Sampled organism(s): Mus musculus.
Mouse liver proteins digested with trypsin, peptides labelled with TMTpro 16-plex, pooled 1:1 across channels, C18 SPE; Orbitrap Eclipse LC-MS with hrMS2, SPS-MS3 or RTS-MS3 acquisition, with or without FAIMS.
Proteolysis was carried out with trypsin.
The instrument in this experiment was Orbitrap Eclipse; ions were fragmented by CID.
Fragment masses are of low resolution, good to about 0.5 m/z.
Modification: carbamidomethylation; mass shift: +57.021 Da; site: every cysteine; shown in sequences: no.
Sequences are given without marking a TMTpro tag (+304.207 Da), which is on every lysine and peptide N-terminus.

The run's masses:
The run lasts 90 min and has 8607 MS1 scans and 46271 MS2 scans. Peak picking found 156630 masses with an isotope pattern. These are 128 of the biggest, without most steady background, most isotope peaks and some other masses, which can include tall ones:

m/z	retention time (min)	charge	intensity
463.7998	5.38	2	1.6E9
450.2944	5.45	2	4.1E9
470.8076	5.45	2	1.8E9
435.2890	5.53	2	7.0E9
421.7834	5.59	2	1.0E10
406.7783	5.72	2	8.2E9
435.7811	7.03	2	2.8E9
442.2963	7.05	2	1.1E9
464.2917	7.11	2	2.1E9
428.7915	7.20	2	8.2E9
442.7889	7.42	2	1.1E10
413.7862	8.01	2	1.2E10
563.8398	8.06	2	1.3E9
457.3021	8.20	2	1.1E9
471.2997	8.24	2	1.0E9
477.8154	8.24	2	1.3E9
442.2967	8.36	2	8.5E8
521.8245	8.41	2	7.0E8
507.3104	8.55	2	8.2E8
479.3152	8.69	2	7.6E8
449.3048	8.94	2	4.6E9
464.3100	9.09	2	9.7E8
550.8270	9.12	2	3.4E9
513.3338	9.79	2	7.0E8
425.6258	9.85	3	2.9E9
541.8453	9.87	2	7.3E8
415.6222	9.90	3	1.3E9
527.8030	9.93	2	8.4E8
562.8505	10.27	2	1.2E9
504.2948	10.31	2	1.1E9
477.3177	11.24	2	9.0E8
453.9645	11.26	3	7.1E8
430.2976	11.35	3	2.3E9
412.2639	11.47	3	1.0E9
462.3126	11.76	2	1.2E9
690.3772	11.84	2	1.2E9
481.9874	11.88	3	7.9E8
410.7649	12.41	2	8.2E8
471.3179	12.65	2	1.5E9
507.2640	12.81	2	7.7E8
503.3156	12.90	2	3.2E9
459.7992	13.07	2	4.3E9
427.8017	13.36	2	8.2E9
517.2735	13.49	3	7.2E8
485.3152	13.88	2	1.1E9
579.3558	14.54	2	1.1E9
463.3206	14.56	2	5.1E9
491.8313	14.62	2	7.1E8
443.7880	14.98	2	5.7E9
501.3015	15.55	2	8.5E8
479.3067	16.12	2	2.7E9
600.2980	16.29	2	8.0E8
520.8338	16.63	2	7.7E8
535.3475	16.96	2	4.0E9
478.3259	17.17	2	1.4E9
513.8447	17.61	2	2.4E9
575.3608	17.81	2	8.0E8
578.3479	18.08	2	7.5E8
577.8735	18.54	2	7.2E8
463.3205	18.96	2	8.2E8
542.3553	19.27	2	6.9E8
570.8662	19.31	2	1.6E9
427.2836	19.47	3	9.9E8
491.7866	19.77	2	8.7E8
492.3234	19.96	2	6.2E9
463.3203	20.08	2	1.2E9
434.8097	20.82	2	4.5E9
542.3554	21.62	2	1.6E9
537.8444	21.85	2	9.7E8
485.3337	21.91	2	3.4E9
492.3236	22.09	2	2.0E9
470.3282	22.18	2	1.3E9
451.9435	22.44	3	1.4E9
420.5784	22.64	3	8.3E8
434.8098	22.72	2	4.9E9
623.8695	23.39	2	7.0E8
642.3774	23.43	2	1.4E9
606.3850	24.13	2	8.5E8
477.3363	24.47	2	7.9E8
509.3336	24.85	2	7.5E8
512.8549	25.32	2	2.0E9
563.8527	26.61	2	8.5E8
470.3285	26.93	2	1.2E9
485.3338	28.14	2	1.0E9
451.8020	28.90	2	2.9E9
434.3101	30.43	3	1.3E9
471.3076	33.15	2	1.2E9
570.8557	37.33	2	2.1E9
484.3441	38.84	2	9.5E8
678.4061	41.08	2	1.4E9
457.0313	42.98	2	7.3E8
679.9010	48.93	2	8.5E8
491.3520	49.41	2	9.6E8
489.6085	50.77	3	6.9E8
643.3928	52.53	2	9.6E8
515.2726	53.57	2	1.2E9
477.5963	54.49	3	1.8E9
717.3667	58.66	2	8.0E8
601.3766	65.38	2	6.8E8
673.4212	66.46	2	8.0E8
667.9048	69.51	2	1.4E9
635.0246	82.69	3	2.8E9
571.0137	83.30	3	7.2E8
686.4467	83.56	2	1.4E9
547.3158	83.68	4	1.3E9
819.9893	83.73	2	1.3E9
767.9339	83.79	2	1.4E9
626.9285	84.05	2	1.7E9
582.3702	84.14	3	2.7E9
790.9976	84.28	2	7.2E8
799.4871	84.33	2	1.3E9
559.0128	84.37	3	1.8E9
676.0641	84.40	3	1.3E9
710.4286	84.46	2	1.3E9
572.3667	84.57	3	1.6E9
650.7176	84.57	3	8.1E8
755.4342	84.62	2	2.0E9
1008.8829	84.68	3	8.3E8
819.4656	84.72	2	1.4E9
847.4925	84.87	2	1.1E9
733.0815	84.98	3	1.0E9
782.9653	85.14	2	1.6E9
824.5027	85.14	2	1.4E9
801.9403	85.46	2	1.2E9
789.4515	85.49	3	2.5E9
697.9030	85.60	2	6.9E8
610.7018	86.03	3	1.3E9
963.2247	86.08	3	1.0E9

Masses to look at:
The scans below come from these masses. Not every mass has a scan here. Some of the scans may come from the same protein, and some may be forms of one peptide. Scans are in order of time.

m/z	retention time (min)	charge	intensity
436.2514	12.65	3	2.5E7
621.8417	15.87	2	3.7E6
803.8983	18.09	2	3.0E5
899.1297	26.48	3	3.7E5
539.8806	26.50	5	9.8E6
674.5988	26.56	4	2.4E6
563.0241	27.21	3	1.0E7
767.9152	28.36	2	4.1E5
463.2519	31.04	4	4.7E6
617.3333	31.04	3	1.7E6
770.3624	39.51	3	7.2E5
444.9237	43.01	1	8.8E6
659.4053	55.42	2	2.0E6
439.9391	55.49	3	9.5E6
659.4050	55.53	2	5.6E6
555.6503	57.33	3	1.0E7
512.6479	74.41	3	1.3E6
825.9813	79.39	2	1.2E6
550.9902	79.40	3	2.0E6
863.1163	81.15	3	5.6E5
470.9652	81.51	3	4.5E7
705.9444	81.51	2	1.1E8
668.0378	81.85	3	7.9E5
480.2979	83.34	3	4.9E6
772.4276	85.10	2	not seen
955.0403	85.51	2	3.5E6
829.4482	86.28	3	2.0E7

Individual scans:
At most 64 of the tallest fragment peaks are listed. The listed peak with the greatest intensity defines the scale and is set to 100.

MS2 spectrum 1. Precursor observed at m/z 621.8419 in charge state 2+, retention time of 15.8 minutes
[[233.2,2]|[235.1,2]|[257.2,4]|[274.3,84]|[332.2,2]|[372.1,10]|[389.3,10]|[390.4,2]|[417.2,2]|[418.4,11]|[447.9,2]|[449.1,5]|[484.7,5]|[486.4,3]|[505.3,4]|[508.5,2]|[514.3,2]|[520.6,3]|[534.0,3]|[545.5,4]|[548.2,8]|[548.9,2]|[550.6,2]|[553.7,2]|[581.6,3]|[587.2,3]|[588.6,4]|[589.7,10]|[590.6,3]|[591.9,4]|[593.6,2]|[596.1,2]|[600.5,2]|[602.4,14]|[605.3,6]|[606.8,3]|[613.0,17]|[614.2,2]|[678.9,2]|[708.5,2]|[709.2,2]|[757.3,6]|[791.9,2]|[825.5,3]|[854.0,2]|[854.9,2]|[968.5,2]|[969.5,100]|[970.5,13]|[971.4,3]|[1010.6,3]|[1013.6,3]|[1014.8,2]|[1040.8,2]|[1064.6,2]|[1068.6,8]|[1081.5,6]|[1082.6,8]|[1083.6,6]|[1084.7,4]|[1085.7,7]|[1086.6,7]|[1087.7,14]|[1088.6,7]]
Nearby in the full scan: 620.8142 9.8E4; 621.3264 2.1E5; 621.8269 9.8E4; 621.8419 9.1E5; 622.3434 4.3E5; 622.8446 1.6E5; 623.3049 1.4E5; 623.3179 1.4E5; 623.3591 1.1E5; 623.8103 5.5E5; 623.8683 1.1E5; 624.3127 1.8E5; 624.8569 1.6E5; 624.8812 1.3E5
Peak annotations:
274.3: y2 +VR
389.3: y3 +D
486.4: y4 +P
825.5: y7 +SDH
418.4: b1 +L
505.3: b2 +S
757.3: b4 +DH
969.5: b6 +PD
1068.6: b7 +V
257.2: y2-NH3
372.1: y3-NH3
605.3: y5-H2O
602.4: b3-H2O
613.0: precursor-H2O^2+
970.5: b6 isotope
Likeliest peptide: LSDHPDVR - 0.98

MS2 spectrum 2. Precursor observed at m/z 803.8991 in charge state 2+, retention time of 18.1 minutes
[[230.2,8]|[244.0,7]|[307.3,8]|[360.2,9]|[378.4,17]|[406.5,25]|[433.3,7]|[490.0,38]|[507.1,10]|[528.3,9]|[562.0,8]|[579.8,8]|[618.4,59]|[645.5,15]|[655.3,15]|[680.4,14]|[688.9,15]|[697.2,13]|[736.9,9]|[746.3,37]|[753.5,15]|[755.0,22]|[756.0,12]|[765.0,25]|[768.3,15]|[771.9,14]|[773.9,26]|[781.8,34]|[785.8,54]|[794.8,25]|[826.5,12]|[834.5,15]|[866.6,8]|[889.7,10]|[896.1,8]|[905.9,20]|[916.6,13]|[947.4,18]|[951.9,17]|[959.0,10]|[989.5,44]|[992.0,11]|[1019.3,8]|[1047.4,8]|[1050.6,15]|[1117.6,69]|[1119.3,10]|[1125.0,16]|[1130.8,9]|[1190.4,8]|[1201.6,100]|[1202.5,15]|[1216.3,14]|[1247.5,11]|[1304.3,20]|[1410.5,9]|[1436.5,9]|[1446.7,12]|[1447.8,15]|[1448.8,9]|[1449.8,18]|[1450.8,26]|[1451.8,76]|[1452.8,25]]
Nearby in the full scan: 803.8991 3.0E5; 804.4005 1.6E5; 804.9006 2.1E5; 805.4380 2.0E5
Peak annotations:
989.5: y9
1201.6: y11 +PD
618.4: b3 +TPD
834.5: b5 +SE
1117.6: b8 +APD
378.4: a1 or y7-H2O^2+
794.8: precursor-H2O^2+
1202.5: y11 isotope
Likeliest peptide: TPDSEAPDVESR - 0.95

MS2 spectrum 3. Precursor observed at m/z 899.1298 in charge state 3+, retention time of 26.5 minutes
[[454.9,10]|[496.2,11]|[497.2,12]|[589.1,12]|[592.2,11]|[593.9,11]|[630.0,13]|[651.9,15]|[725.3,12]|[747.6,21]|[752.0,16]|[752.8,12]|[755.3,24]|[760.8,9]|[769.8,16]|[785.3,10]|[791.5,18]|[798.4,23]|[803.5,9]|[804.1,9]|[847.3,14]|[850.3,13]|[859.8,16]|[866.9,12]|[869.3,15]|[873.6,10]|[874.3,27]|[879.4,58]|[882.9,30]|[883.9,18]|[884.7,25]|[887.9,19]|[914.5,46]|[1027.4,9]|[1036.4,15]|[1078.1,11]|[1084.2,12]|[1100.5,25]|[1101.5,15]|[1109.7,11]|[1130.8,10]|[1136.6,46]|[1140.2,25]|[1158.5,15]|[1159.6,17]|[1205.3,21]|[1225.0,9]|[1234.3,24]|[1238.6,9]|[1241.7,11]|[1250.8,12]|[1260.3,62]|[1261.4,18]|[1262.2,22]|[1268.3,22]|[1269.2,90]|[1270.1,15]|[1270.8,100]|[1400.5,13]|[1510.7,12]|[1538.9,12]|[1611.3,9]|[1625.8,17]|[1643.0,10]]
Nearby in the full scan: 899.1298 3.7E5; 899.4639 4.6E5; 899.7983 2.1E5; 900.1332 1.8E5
Peak annotations:
496.2: y4
1158.5: y10
1510.7: y13 +TNH
1625.8: y14 +D
914.5: b6
769.8: b11^2+
798.4: b12^2+ +G
1036.4: b16^2+
1100.5: b17^2+ +E
1136.6: b18^2+ +A
Likeliest peptide: IGNPLDRDTNHGPQNHEAHLR - 0.99

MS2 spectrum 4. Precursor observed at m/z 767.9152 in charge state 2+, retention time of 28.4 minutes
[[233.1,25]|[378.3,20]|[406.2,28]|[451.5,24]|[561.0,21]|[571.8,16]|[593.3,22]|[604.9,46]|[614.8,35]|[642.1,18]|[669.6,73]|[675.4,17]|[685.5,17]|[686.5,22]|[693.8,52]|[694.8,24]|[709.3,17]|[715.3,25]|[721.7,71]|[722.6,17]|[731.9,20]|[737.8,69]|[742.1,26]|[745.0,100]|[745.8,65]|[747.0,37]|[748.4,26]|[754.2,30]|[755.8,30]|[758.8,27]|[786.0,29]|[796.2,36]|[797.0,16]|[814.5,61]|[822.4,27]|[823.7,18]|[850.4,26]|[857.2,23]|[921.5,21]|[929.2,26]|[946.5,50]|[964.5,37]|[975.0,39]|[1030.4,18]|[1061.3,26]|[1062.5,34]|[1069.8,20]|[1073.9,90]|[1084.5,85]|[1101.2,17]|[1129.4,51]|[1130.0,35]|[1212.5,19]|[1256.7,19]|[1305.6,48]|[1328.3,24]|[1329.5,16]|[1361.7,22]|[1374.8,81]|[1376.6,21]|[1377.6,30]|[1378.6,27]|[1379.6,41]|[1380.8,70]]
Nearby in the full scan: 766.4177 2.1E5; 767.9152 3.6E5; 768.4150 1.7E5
Peak annotations:
451.5: y1 +K
614.8: y2 +Y
685.5: y3 +A
814.5: y4 +E
406.2: b1 +T
721.7: b4 +AT(+27.99)D
850.4: b5 +E
921.5: b6 +A
1084.5: b7 +Y
378.3: a1
722.6: b4 isotope
Likeliest peptide: TAT(+27.99)DEAYK - 0.70; alternatively T(+27.99)ATDEAYK - 0.10
Positional isomers that this scan does not fully resolve.

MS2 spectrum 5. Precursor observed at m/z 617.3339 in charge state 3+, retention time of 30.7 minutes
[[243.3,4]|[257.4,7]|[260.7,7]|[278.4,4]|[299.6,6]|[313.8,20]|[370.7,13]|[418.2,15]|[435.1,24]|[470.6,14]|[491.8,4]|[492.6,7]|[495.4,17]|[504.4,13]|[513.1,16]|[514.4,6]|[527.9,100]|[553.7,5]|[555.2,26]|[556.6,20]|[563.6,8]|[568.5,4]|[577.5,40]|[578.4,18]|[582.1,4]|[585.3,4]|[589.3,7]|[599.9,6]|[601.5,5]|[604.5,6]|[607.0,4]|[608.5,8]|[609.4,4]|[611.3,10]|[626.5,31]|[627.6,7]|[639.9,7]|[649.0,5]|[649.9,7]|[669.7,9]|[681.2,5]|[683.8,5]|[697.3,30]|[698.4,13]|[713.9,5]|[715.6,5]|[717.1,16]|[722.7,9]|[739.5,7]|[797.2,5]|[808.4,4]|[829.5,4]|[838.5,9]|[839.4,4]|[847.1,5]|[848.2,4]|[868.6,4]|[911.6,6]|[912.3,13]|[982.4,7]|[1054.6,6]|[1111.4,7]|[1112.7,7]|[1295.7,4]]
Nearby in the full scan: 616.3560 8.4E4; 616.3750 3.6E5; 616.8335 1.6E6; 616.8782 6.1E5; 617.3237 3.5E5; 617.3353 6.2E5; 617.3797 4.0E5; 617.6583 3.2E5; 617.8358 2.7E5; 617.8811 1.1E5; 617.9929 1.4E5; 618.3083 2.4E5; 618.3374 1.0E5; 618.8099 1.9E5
Peak annotations:
418.2: y3 +QDR
555.2: y4 +H
697.3: y6 +AA
982.4: y9 +ADV
491.8: y9^2+
1111.4: y10 +E
556.6: y10^2+
669.7: y12^2+ +LL
513.1: b2 +HA
626.5: b3 +L
739.5: b4 +L
370.7: b4^2+
868.6: b5 +E
435.1: b5^2+
1054.6: b7 +AD
527.9: b7^2+
577.5: b8^2+ +V
1295.7: b10 +AA
717.1: b11^2+ +H
838.5: b13^2+ +QD
313.8: b3^2+ or y5^2+
470.6: b6^2+ or y13^3+
611.3: precursor-H2O^3+
627.6: b3 isotope
698.4: y6 isotope
Likeliest peptide: HALLEADVAAHQDR - 0.99

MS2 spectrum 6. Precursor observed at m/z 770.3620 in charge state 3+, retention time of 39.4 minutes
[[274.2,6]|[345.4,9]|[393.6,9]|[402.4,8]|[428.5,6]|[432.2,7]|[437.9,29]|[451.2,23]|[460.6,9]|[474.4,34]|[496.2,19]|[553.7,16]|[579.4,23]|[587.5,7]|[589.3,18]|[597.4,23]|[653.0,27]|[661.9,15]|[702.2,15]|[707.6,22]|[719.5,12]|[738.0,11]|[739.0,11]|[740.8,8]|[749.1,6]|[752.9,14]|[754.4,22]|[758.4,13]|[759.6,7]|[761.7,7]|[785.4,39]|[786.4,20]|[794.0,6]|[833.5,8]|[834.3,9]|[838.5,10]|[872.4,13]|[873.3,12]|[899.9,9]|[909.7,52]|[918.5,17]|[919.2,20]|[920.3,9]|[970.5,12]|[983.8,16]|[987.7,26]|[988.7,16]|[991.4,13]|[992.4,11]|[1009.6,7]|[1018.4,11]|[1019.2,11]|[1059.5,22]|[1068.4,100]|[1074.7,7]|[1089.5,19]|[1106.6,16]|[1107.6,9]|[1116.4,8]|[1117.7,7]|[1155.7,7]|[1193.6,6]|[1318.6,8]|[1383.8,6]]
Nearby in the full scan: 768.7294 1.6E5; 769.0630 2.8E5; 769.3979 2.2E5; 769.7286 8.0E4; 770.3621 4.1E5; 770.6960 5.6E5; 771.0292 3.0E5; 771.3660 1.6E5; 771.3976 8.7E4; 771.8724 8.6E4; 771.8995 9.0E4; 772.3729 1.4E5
Peak annotations:
274.2: y2 +VR
345.4: y3 +A
474.4: y4 +E
587.5: y5 +I
785.4: y7 +PT
393.6: y7^2+
872.4: y8 +S
987.7: y9 +D
1116.4: y10 +E
1318.6: y12 +DS
991.4: b7
1106.6: b8 +D
1193.6: b9 +S
597.4: b9^2+
661.9: b10^2+ +E
719.5: b11^2+ +D
918.5: b15^2+
1018.4: b17^2+ +EA
1068.4: b18^2+ +V
1089.5: b8-NH3
653.0: b10-H2O^2+
909.7: b15-H2O^2+
1009.6: b17-H2O^2+
786.4: y7 isotope
988.7: y9 isotope
1107.6: b8 isotope
Likeliest peptide: DEQGS(+27.99)AADSEDSPTIEAVR - 0.80

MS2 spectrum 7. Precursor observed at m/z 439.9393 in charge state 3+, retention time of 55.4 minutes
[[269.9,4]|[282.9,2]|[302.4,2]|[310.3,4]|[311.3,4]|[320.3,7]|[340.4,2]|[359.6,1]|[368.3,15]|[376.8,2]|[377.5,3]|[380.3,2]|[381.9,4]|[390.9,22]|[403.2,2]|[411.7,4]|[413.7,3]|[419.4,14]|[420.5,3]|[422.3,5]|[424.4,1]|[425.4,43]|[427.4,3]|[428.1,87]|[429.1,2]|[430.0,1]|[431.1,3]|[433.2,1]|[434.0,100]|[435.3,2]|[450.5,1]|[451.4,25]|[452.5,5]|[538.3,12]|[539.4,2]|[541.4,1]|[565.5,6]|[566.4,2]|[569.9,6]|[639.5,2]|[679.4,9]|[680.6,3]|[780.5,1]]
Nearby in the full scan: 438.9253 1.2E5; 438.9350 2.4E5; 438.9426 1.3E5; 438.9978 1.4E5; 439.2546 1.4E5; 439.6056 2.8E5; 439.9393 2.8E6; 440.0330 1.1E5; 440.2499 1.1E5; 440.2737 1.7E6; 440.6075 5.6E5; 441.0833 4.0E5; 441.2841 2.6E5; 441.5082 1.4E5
Peak annotations:
451.4: y1 +K
538.3: y2 +S
269.9: y2^2+
639.5: y3 +T
320.3: y3^2+
679.4: b4
390.9: b5^2+ +T
425.4: b6-H2O^2+
539.4: y2 isotope
680.6: b4 isotope
Likeliest peptide: FGLGTSK - 0.90

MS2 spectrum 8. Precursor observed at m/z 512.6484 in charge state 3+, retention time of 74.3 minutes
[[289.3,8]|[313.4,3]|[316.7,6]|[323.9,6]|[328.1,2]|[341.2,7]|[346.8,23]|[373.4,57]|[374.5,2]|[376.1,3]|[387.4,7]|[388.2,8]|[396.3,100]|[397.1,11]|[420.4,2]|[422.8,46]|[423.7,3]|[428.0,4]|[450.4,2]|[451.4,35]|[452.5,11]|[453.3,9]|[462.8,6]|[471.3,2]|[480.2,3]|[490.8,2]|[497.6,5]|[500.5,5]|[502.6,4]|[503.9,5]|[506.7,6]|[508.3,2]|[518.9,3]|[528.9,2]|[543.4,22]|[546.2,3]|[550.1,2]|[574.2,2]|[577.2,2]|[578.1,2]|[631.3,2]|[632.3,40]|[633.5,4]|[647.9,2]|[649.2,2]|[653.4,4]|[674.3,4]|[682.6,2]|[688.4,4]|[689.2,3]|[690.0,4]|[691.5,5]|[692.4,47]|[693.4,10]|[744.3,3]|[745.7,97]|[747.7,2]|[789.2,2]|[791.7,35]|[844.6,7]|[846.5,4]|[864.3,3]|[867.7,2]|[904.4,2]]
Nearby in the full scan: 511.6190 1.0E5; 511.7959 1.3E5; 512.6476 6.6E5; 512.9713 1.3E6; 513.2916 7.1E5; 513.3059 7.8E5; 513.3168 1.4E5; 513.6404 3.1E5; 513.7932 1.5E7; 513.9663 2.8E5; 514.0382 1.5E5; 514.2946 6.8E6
Peak annotations: nothing assigned
Likeliest peptide: not identified

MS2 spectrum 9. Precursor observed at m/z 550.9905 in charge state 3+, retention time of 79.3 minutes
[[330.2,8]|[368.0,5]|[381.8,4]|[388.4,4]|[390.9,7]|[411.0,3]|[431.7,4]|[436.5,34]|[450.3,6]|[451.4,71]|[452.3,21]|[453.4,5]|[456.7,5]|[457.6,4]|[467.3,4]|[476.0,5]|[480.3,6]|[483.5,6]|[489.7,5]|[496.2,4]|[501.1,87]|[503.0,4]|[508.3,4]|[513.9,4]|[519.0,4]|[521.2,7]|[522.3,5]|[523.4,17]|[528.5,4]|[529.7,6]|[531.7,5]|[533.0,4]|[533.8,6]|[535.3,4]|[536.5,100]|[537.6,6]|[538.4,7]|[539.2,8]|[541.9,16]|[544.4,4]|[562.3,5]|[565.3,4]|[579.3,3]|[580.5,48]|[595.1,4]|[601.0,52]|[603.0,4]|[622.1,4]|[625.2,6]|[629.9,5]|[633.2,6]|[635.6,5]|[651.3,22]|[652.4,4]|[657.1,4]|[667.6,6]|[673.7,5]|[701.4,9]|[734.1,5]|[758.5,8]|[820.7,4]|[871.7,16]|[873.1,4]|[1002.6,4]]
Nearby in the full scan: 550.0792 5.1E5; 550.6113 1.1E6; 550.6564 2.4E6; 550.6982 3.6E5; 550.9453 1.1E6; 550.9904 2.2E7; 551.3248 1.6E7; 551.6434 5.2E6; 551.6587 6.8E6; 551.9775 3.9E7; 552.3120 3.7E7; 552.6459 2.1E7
Peak annotations:
451.4: y1 +K
580.5: y2 +E
651.3: y3 +A
701.4: b4
758.5: b5 +G
871.7: b6 +L
436.5: b6^2+
501.1: b7^2+ +E
536.5: b8^2+ +A
601.0: b9^2+ +E
523.4: y7-H2O^2+
452.3: y1 isotope
652.4: y3 isotope
Likeliest peptide: ADPLGLEAEK - 0.99

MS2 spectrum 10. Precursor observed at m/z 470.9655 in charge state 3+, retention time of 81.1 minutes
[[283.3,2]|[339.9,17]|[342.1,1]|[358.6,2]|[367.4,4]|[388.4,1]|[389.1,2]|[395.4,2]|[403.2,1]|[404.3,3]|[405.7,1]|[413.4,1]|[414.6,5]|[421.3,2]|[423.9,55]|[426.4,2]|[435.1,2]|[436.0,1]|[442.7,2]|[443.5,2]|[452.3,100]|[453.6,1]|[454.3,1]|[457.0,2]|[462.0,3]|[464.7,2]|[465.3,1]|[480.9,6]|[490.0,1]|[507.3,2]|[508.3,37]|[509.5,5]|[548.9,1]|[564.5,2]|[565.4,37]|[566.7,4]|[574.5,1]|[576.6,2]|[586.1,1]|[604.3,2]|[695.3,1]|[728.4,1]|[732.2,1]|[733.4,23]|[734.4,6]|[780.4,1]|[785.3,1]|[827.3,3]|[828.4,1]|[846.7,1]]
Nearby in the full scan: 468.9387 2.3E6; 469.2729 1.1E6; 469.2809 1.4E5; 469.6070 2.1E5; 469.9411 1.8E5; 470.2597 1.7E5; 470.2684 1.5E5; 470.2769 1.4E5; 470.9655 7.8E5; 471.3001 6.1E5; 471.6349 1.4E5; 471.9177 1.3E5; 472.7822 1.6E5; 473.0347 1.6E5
Peak annotations:
508.3: y2 +GK
565.4: y3 +G
339.9: y4^2+ +L
604.3: b3 +VSL
733.4: b4 +E
367.4: b4^2+
423.9: b5^2+ +L
452.3: b6^2+ +G
480.9: b7^2+ +G
509.5: y2 isotope
734.4: b4 isotope
Likeliest peptide: VSLELGGK - 0.99

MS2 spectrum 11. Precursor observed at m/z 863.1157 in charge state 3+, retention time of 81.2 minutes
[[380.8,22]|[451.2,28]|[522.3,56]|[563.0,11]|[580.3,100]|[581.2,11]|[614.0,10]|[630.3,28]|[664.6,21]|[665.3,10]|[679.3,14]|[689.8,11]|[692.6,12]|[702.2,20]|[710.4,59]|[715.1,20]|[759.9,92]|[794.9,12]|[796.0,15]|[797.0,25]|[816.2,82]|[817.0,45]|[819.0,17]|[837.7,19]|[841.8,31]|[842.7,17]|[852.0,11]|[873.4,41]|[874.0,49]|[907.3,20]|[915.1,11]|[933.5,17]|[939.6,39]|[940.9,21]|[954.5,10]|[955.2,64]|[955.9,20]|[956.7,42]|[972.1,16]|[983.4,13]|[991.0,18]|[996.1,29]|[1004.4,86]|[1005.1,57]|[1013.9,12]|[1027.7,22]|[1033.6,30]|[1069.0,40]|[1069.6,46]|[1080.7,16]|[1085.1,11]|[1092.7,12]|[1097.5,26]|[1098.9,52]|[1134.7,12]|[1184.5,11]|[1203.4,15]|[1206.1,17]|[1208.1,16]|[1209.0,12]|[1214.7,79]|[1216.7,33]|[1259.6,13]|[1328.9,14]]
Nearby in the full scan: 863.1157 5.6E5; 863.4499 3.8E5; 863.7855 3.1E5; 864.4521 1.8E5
Peak annotations:
451.2: y1 +K
580.3: y2 +E
679.3: y3 +V
956.7: y5 +NY
1069.6: y6 +I
665.3: y8^2+ +CV
837.7: y11^2+ +ESE
380.8: b4^2+
522.3: b7^2+ +D(-18.01)GE
1259.6: b9 +SE
630.3: b9^2+
710.4: b10^2+ +C
759.9: b11^2+ +V
816.2: b12^2+ +I
873.4: b13^2+ +N
955.2: b14^2+ +Y
1004.4: b15^2+ +V
1069.0: b16^2+ +E
581.2: y2 isotope
Likeliest peptide: LRGED(-18.01)GESECVINYVEK - 0.45; alternatively LRGEDGE(-18.01)SECVINYVEK - 0.30; alternatively LRGE(-18.01)DGESECVINYVEK - 0.05
Positional isomers that this scan does not fully resolve.

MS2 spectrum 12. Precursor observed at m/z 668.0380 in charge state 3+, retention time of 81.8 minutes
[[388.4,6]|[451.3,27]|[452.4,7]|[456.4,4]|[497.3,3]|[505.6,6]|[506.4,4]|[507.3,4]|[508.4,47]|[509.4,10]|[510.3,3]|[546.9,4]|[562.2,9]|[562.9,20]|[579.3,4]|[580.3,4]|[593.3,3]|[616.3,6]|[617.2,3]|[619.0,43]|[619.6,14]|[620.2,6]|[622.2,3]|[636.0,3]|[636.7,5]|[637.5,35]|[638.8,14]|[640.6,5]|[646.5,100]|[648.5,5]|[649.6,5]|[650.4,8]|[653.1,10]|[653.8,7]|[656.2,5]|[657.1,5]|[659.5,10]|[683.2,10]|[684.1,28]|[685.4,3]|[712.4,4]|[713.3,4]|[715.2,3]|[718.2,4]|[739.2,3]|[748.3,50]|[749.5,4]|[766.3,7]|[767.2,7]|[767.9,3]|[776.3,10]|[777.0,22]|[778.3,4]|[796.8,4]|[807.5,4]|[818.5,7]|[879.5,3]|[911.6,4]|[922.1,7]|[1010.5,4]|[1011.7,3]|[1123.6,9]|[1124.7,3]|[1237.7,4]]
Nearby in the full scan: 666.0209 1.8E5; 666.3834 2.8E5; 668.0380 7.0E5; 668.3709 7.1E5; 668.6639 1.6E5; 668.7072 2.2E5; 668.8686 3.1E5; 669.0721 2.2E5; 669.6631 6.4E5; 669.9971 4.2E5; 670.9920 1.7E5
Peak annotations:
451.3: y1 +K
508.4: y2 +G
637.5: y3 +E
879.5: y5 +LE
911.6: b5
1010.5: b6 +V
1123.6: b7 +L
562.2: b7^2+
619.0: b8^2+ +L
683.2: b9^2+ +E
748.3: b10^2+ +E
776.3: b11^2+ +G
650.4: b3-H2O
452.4: y1 isotope
509.4: y2 isotope
1011.7: b6 isotope
1124.7: b7 isotope
Likeliest peptide: AEYNEVLLEEGK - 0.99

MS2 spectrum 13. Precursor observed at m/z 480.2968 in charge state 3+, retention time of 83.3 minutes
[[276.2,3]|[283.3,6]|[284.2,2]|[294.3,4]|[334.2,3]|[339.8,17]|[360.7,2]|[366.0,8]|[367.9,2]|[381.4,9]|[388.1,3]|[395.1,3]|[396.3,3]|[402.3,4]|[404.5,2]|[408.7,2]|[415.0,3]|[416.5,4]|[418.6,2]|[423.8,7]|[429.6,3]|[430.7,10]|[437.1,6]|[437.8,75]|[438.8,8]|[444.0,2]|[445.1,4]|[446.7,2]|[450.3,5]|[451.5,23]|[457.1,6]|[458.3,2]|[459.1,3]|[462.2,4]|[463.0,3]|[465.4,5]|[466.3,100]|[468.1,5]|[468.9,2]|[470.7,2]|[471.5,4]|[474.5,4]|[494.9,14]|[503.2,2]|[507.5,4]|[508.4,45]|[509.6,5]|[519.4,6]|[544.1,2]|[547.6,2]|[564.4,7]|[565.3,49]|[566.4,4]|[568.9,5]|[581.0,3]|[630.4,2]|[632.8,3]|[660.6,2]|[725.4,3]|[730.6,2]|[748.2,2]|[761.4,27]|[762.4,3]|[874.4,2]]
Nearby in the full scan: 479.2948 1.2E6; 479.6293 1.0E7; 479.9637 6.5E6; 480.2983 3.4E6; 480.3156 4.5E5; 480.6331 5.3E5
Against scan 10, this peptide measures about 27.99 Da heavier. Shared peaks include that scan's y2, y3 and y4^2+. Shifted by that mass, divided by the ion's charge: that scan's b4 to 761.4, b4^2+ to 381.4, b5^2+ to 437.8, b6^2+ to 466.3, b7^2+ to 494.9.
Peak annotations:
508.4: y2 +GK
565.3: y3 +G
339.8: y4^2+ +L
519.4: b2 +VS(+27.99)
761.4: b4 +LE
381.4: b4^2+
437.8: b5^2+ +L
466.3: b6^2+ +G
494.9: b7^2+ +G
509.6: y2 isotope
566.4: y3 isotope
762.4: b4 isotope
Likeliest peptide: VS(+27.99)LELGGK - 0.90

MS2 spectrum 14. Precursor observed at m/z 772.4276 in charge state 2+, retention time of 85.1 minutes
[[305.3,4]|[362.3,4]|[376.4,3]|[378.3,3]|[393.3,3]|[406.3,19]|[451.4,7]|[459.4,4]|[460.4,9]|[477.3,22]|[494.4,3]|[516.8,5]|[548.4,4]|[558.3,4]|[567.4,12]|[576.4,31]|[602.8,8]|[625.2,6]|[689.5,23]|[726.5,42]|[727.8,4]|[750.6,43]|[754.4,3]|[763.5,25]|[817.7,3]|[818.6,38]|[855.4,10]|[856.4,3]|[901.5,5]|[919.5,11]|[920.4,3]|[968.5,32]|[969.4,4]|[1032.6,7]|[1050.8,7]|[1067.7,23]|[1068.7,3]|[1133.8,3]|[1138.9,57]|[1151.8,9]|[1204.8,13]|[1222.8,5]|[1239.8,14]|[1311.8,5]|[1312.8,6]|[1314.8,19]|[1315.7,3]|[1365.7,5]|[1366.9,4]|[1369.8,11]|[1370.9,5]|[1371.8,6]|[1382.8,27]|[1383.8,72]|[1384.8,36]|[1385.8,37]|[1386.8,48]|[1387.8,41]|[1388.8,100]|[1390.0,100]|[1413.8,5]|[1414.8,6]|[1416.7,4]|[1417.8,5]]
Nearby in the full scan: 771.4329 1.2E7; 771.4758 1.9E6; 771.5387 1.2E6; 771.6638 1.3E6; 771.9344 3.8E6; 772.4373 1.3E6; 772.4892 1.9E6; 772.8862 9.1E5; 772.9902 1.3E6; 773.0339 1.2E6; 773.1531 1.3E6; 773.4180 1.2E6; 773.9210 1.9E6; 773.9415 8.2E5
Peak annotations:
393.3: y3 +AFR
494.4: y4 +T
726.5: y6 +TM
855.4: y7 +E
968.5: y8 +L
1067.7: y9 +V
1138.9: y10 +A
406.3: b1 +T
477.3: b2 +A
576.4: b3 +V
689.5: b4 +L
818.6: b5 +E
919.5: b6 +T
1151.8: b8 +MT
1222.8: b9 +A
1369.8: b10 +F
305.3: y2-NH3
459.4: b2-H2O
558.3: b3-H2O
901.5: b6-H2O
1032.6: b7-H2O
1133.8: b8-H2O
1204.8: b9-H2O
378.3: a1
548.4: a3
763.5: precursor-H2O^2+
856.4: y7 isotope
920.4: b6 isotope
969.4: y8 isotope
1068.7: y9 isotope
1370.9: b10 isotope
Likeliest peptide: TAVLETMTAFR - 0.99

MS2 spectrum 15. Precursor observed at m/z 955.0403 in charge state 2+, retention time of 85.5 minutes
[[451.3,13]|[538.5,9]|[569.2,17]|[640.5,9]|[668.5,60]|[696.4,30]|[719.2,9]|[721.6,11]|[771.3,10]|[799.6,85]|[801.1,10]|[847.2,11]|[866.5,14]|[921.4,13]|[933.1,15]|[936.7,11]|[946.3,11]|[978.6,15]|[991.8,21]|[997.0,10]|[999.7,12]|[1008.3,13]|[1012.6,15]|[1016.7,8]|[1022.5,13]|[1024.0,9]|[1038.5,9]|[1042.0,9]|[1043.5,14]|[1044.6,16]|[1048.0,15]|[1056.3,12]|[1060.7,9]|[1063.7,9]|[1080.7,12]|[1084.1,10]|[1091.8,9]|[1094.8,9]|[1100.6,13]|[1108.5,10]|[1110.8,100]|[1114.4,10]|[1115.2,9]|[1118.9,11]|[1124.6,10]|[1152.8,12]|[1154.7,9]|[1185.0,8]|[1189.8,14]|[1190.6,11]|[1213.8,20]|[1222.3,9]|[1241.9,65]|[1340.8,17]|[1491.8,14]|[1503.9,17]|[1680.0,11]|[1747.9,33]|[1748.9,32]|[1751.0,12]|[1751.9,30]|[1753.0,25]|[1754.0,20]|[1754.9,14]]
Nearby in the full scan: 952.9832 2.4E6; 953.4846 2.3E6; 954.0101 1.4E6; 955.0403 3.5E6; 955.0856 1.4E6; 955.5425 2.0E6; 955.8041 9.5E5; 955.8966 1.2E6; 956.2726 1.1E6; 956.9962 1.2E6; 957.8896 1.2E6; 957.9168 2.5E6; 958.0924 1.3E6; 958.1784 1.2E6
Peak annotations:
451.3: y1 +K
538.5: y2 +S
696.4: y4 +GT
866.5: y6 +GL
1110.8: y8 +PF
1241.9: y9 +M
1340.8: y10 +V
1503.9: y11 +Y
569.2: b2 +TY
668.5: b3 +V
799.6: b4 +M
1043.5: b6 +PF
1100.6: b7 +G
1213.8: b8 +L
640.5: a3
946.3: precursor-H2O^2+
Likeliest peptide: TYVMPFGLGTSK - 0.99

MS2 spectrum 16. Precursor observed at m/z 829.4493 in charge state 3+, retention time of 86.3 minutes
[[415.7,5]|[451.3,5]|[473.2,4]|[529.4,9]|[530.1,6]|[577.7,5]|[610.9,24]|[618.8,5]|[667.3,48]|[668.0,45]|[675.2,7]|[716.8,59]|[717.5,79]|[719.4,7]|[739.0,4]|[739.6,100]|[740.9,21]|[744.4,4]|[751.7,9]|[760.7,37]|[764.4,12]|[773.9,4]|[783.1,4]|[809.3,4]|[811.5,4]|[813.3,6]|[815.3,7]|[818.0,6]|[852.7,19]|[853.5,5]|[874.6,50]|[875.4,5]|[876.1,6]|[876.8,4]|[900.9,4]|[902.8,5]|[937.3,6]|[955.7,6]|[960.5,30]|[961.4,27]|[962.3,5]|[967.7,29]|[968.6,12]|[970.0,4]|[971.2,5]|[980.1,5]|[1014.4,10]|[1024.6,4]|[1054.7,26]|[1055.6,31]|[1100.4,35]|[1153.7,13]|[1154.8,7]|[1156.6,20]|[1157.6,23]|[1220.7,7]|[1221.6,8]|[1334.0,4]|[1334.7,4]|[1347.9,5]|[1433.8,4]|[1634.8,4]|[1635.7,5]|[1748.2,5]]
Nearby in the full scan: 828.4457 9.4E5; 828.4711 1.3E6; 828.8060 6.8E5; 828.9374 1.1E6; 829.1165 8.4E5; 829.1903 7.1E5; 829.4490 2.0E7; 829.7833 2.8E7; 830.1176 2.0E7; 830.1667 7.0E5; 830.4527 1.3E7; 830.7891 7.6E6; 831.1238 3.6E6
Peak annotations:
529.4: y4
739.6: y6 +PI
852.7: y7 +I
967.7: y8 +D
1054.7: y9 +S
1153.7: y10 +V
577.7: y10^2+
764.4: y13^2+ +PYL
813.3: b4
960.5: b5 +F
1220.7: b7 +PY
610.9: b7^2+
667.3: b8^2+ +L
716.8: b9^2+ +V
760.7: b10^2+ +S
1634.8: b11 +D
818.0: b11^2+
874.6: b12^2+ +I
1100.4: b16^2+
1156.6: b17^2+ +L
751.7: b10-H2O^2+
853.5: y7 isotope
968.6: y8 isotope
1154.8: y10 isotope
Likeliest peptide: FDDMFPYLVSDIPIQLLR - 0.99

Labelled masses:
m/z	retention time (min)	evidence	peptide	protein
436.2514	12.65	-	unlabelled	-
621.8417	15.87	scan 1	LSDHPDVR	Aldh1l1
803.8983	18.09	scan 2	TPDSEAPDVESR	Ppp1r21
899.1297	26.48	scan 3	IGNPLDRDTNHGPQNHEAHLR	Aldh1l1
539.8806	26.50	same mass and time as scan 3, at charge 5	IGNPLDRDTNHGPQNHEAHLR	Aldh1l1
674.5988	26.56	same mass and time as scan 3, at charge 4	IGNPLDRDTNHGPQNHEAHLR	Aldh1l1
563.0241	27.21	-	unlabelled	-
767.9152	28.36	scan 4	TAT(+27.99)DEAYK (uncertain)	Sptan1, if the peptide is right
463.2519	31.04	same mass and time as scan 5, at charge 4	HALLEADVAAHQDR	Sptan1
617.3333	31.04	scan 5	HALLEADVAAHQDR	Sptan1
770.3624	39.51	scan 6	DEQGS(+27.99)AADSEDSPTIEAVR (uncertain)	Alad, if the peptide is right
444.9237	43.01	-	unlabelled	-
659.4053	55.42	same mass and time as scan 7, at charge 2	FGLGTSK	Cyp7b1
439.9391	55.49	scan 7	FGLGTSK	Cyp7b1
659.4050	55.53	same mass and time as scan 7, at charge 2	FGLGTSK	Cyp7b1
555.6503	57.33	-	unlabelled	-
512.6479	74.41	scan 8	unlabelled	-
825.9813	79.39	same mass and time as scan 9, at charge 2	ADPLGLEAEK	Aldh1l1
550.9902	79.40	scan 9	ADPLGLEAEK	Aldh1l1
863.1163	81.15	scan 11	LRGED(-18.01)GESECVINYVEK (site uncertain)	Aldh1l1
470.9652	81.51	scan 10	VSLELGGK	Aldh1l1 (or a close relative)
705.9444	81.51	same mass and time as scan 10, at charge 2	VSLELGGK	Aldh1l1 (or a close relative)
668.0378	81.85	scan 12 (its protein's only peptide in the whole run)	AEYNEVLLEEGK	Ripk1 (rests on one peptide)
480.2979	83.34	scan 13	VS(+27.99)LELGGK	Aldh1l1 (or a close relative)
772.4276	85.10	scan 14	TAVLETMTAFR	Alad
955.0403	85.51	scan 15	TYVMPFGLGTSK	Cyp7b1
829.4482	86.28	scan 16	FDDMFPYLVSDIPIQLLR	Cyp7b1

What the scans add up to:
- Scans 1, 3, 9, 10, 11 and 13: 5 peptides of Cytosolic 10-formyltetrahydrofolate dehydrogenase (Aldh1l1, Q8R0Y6). These scans cover residues 39-48, 395-411, 637-644, 670-677 and 736-756 of its 902 residues. 1 of the peptides could also come from a close relative.
- Scans 7, 15 and 16: 3 peptides of Cytochrome P450 7B1 (Cyp7b1, Q60991). These scans cover residues 217-234 and 435-446 of its 507 residues.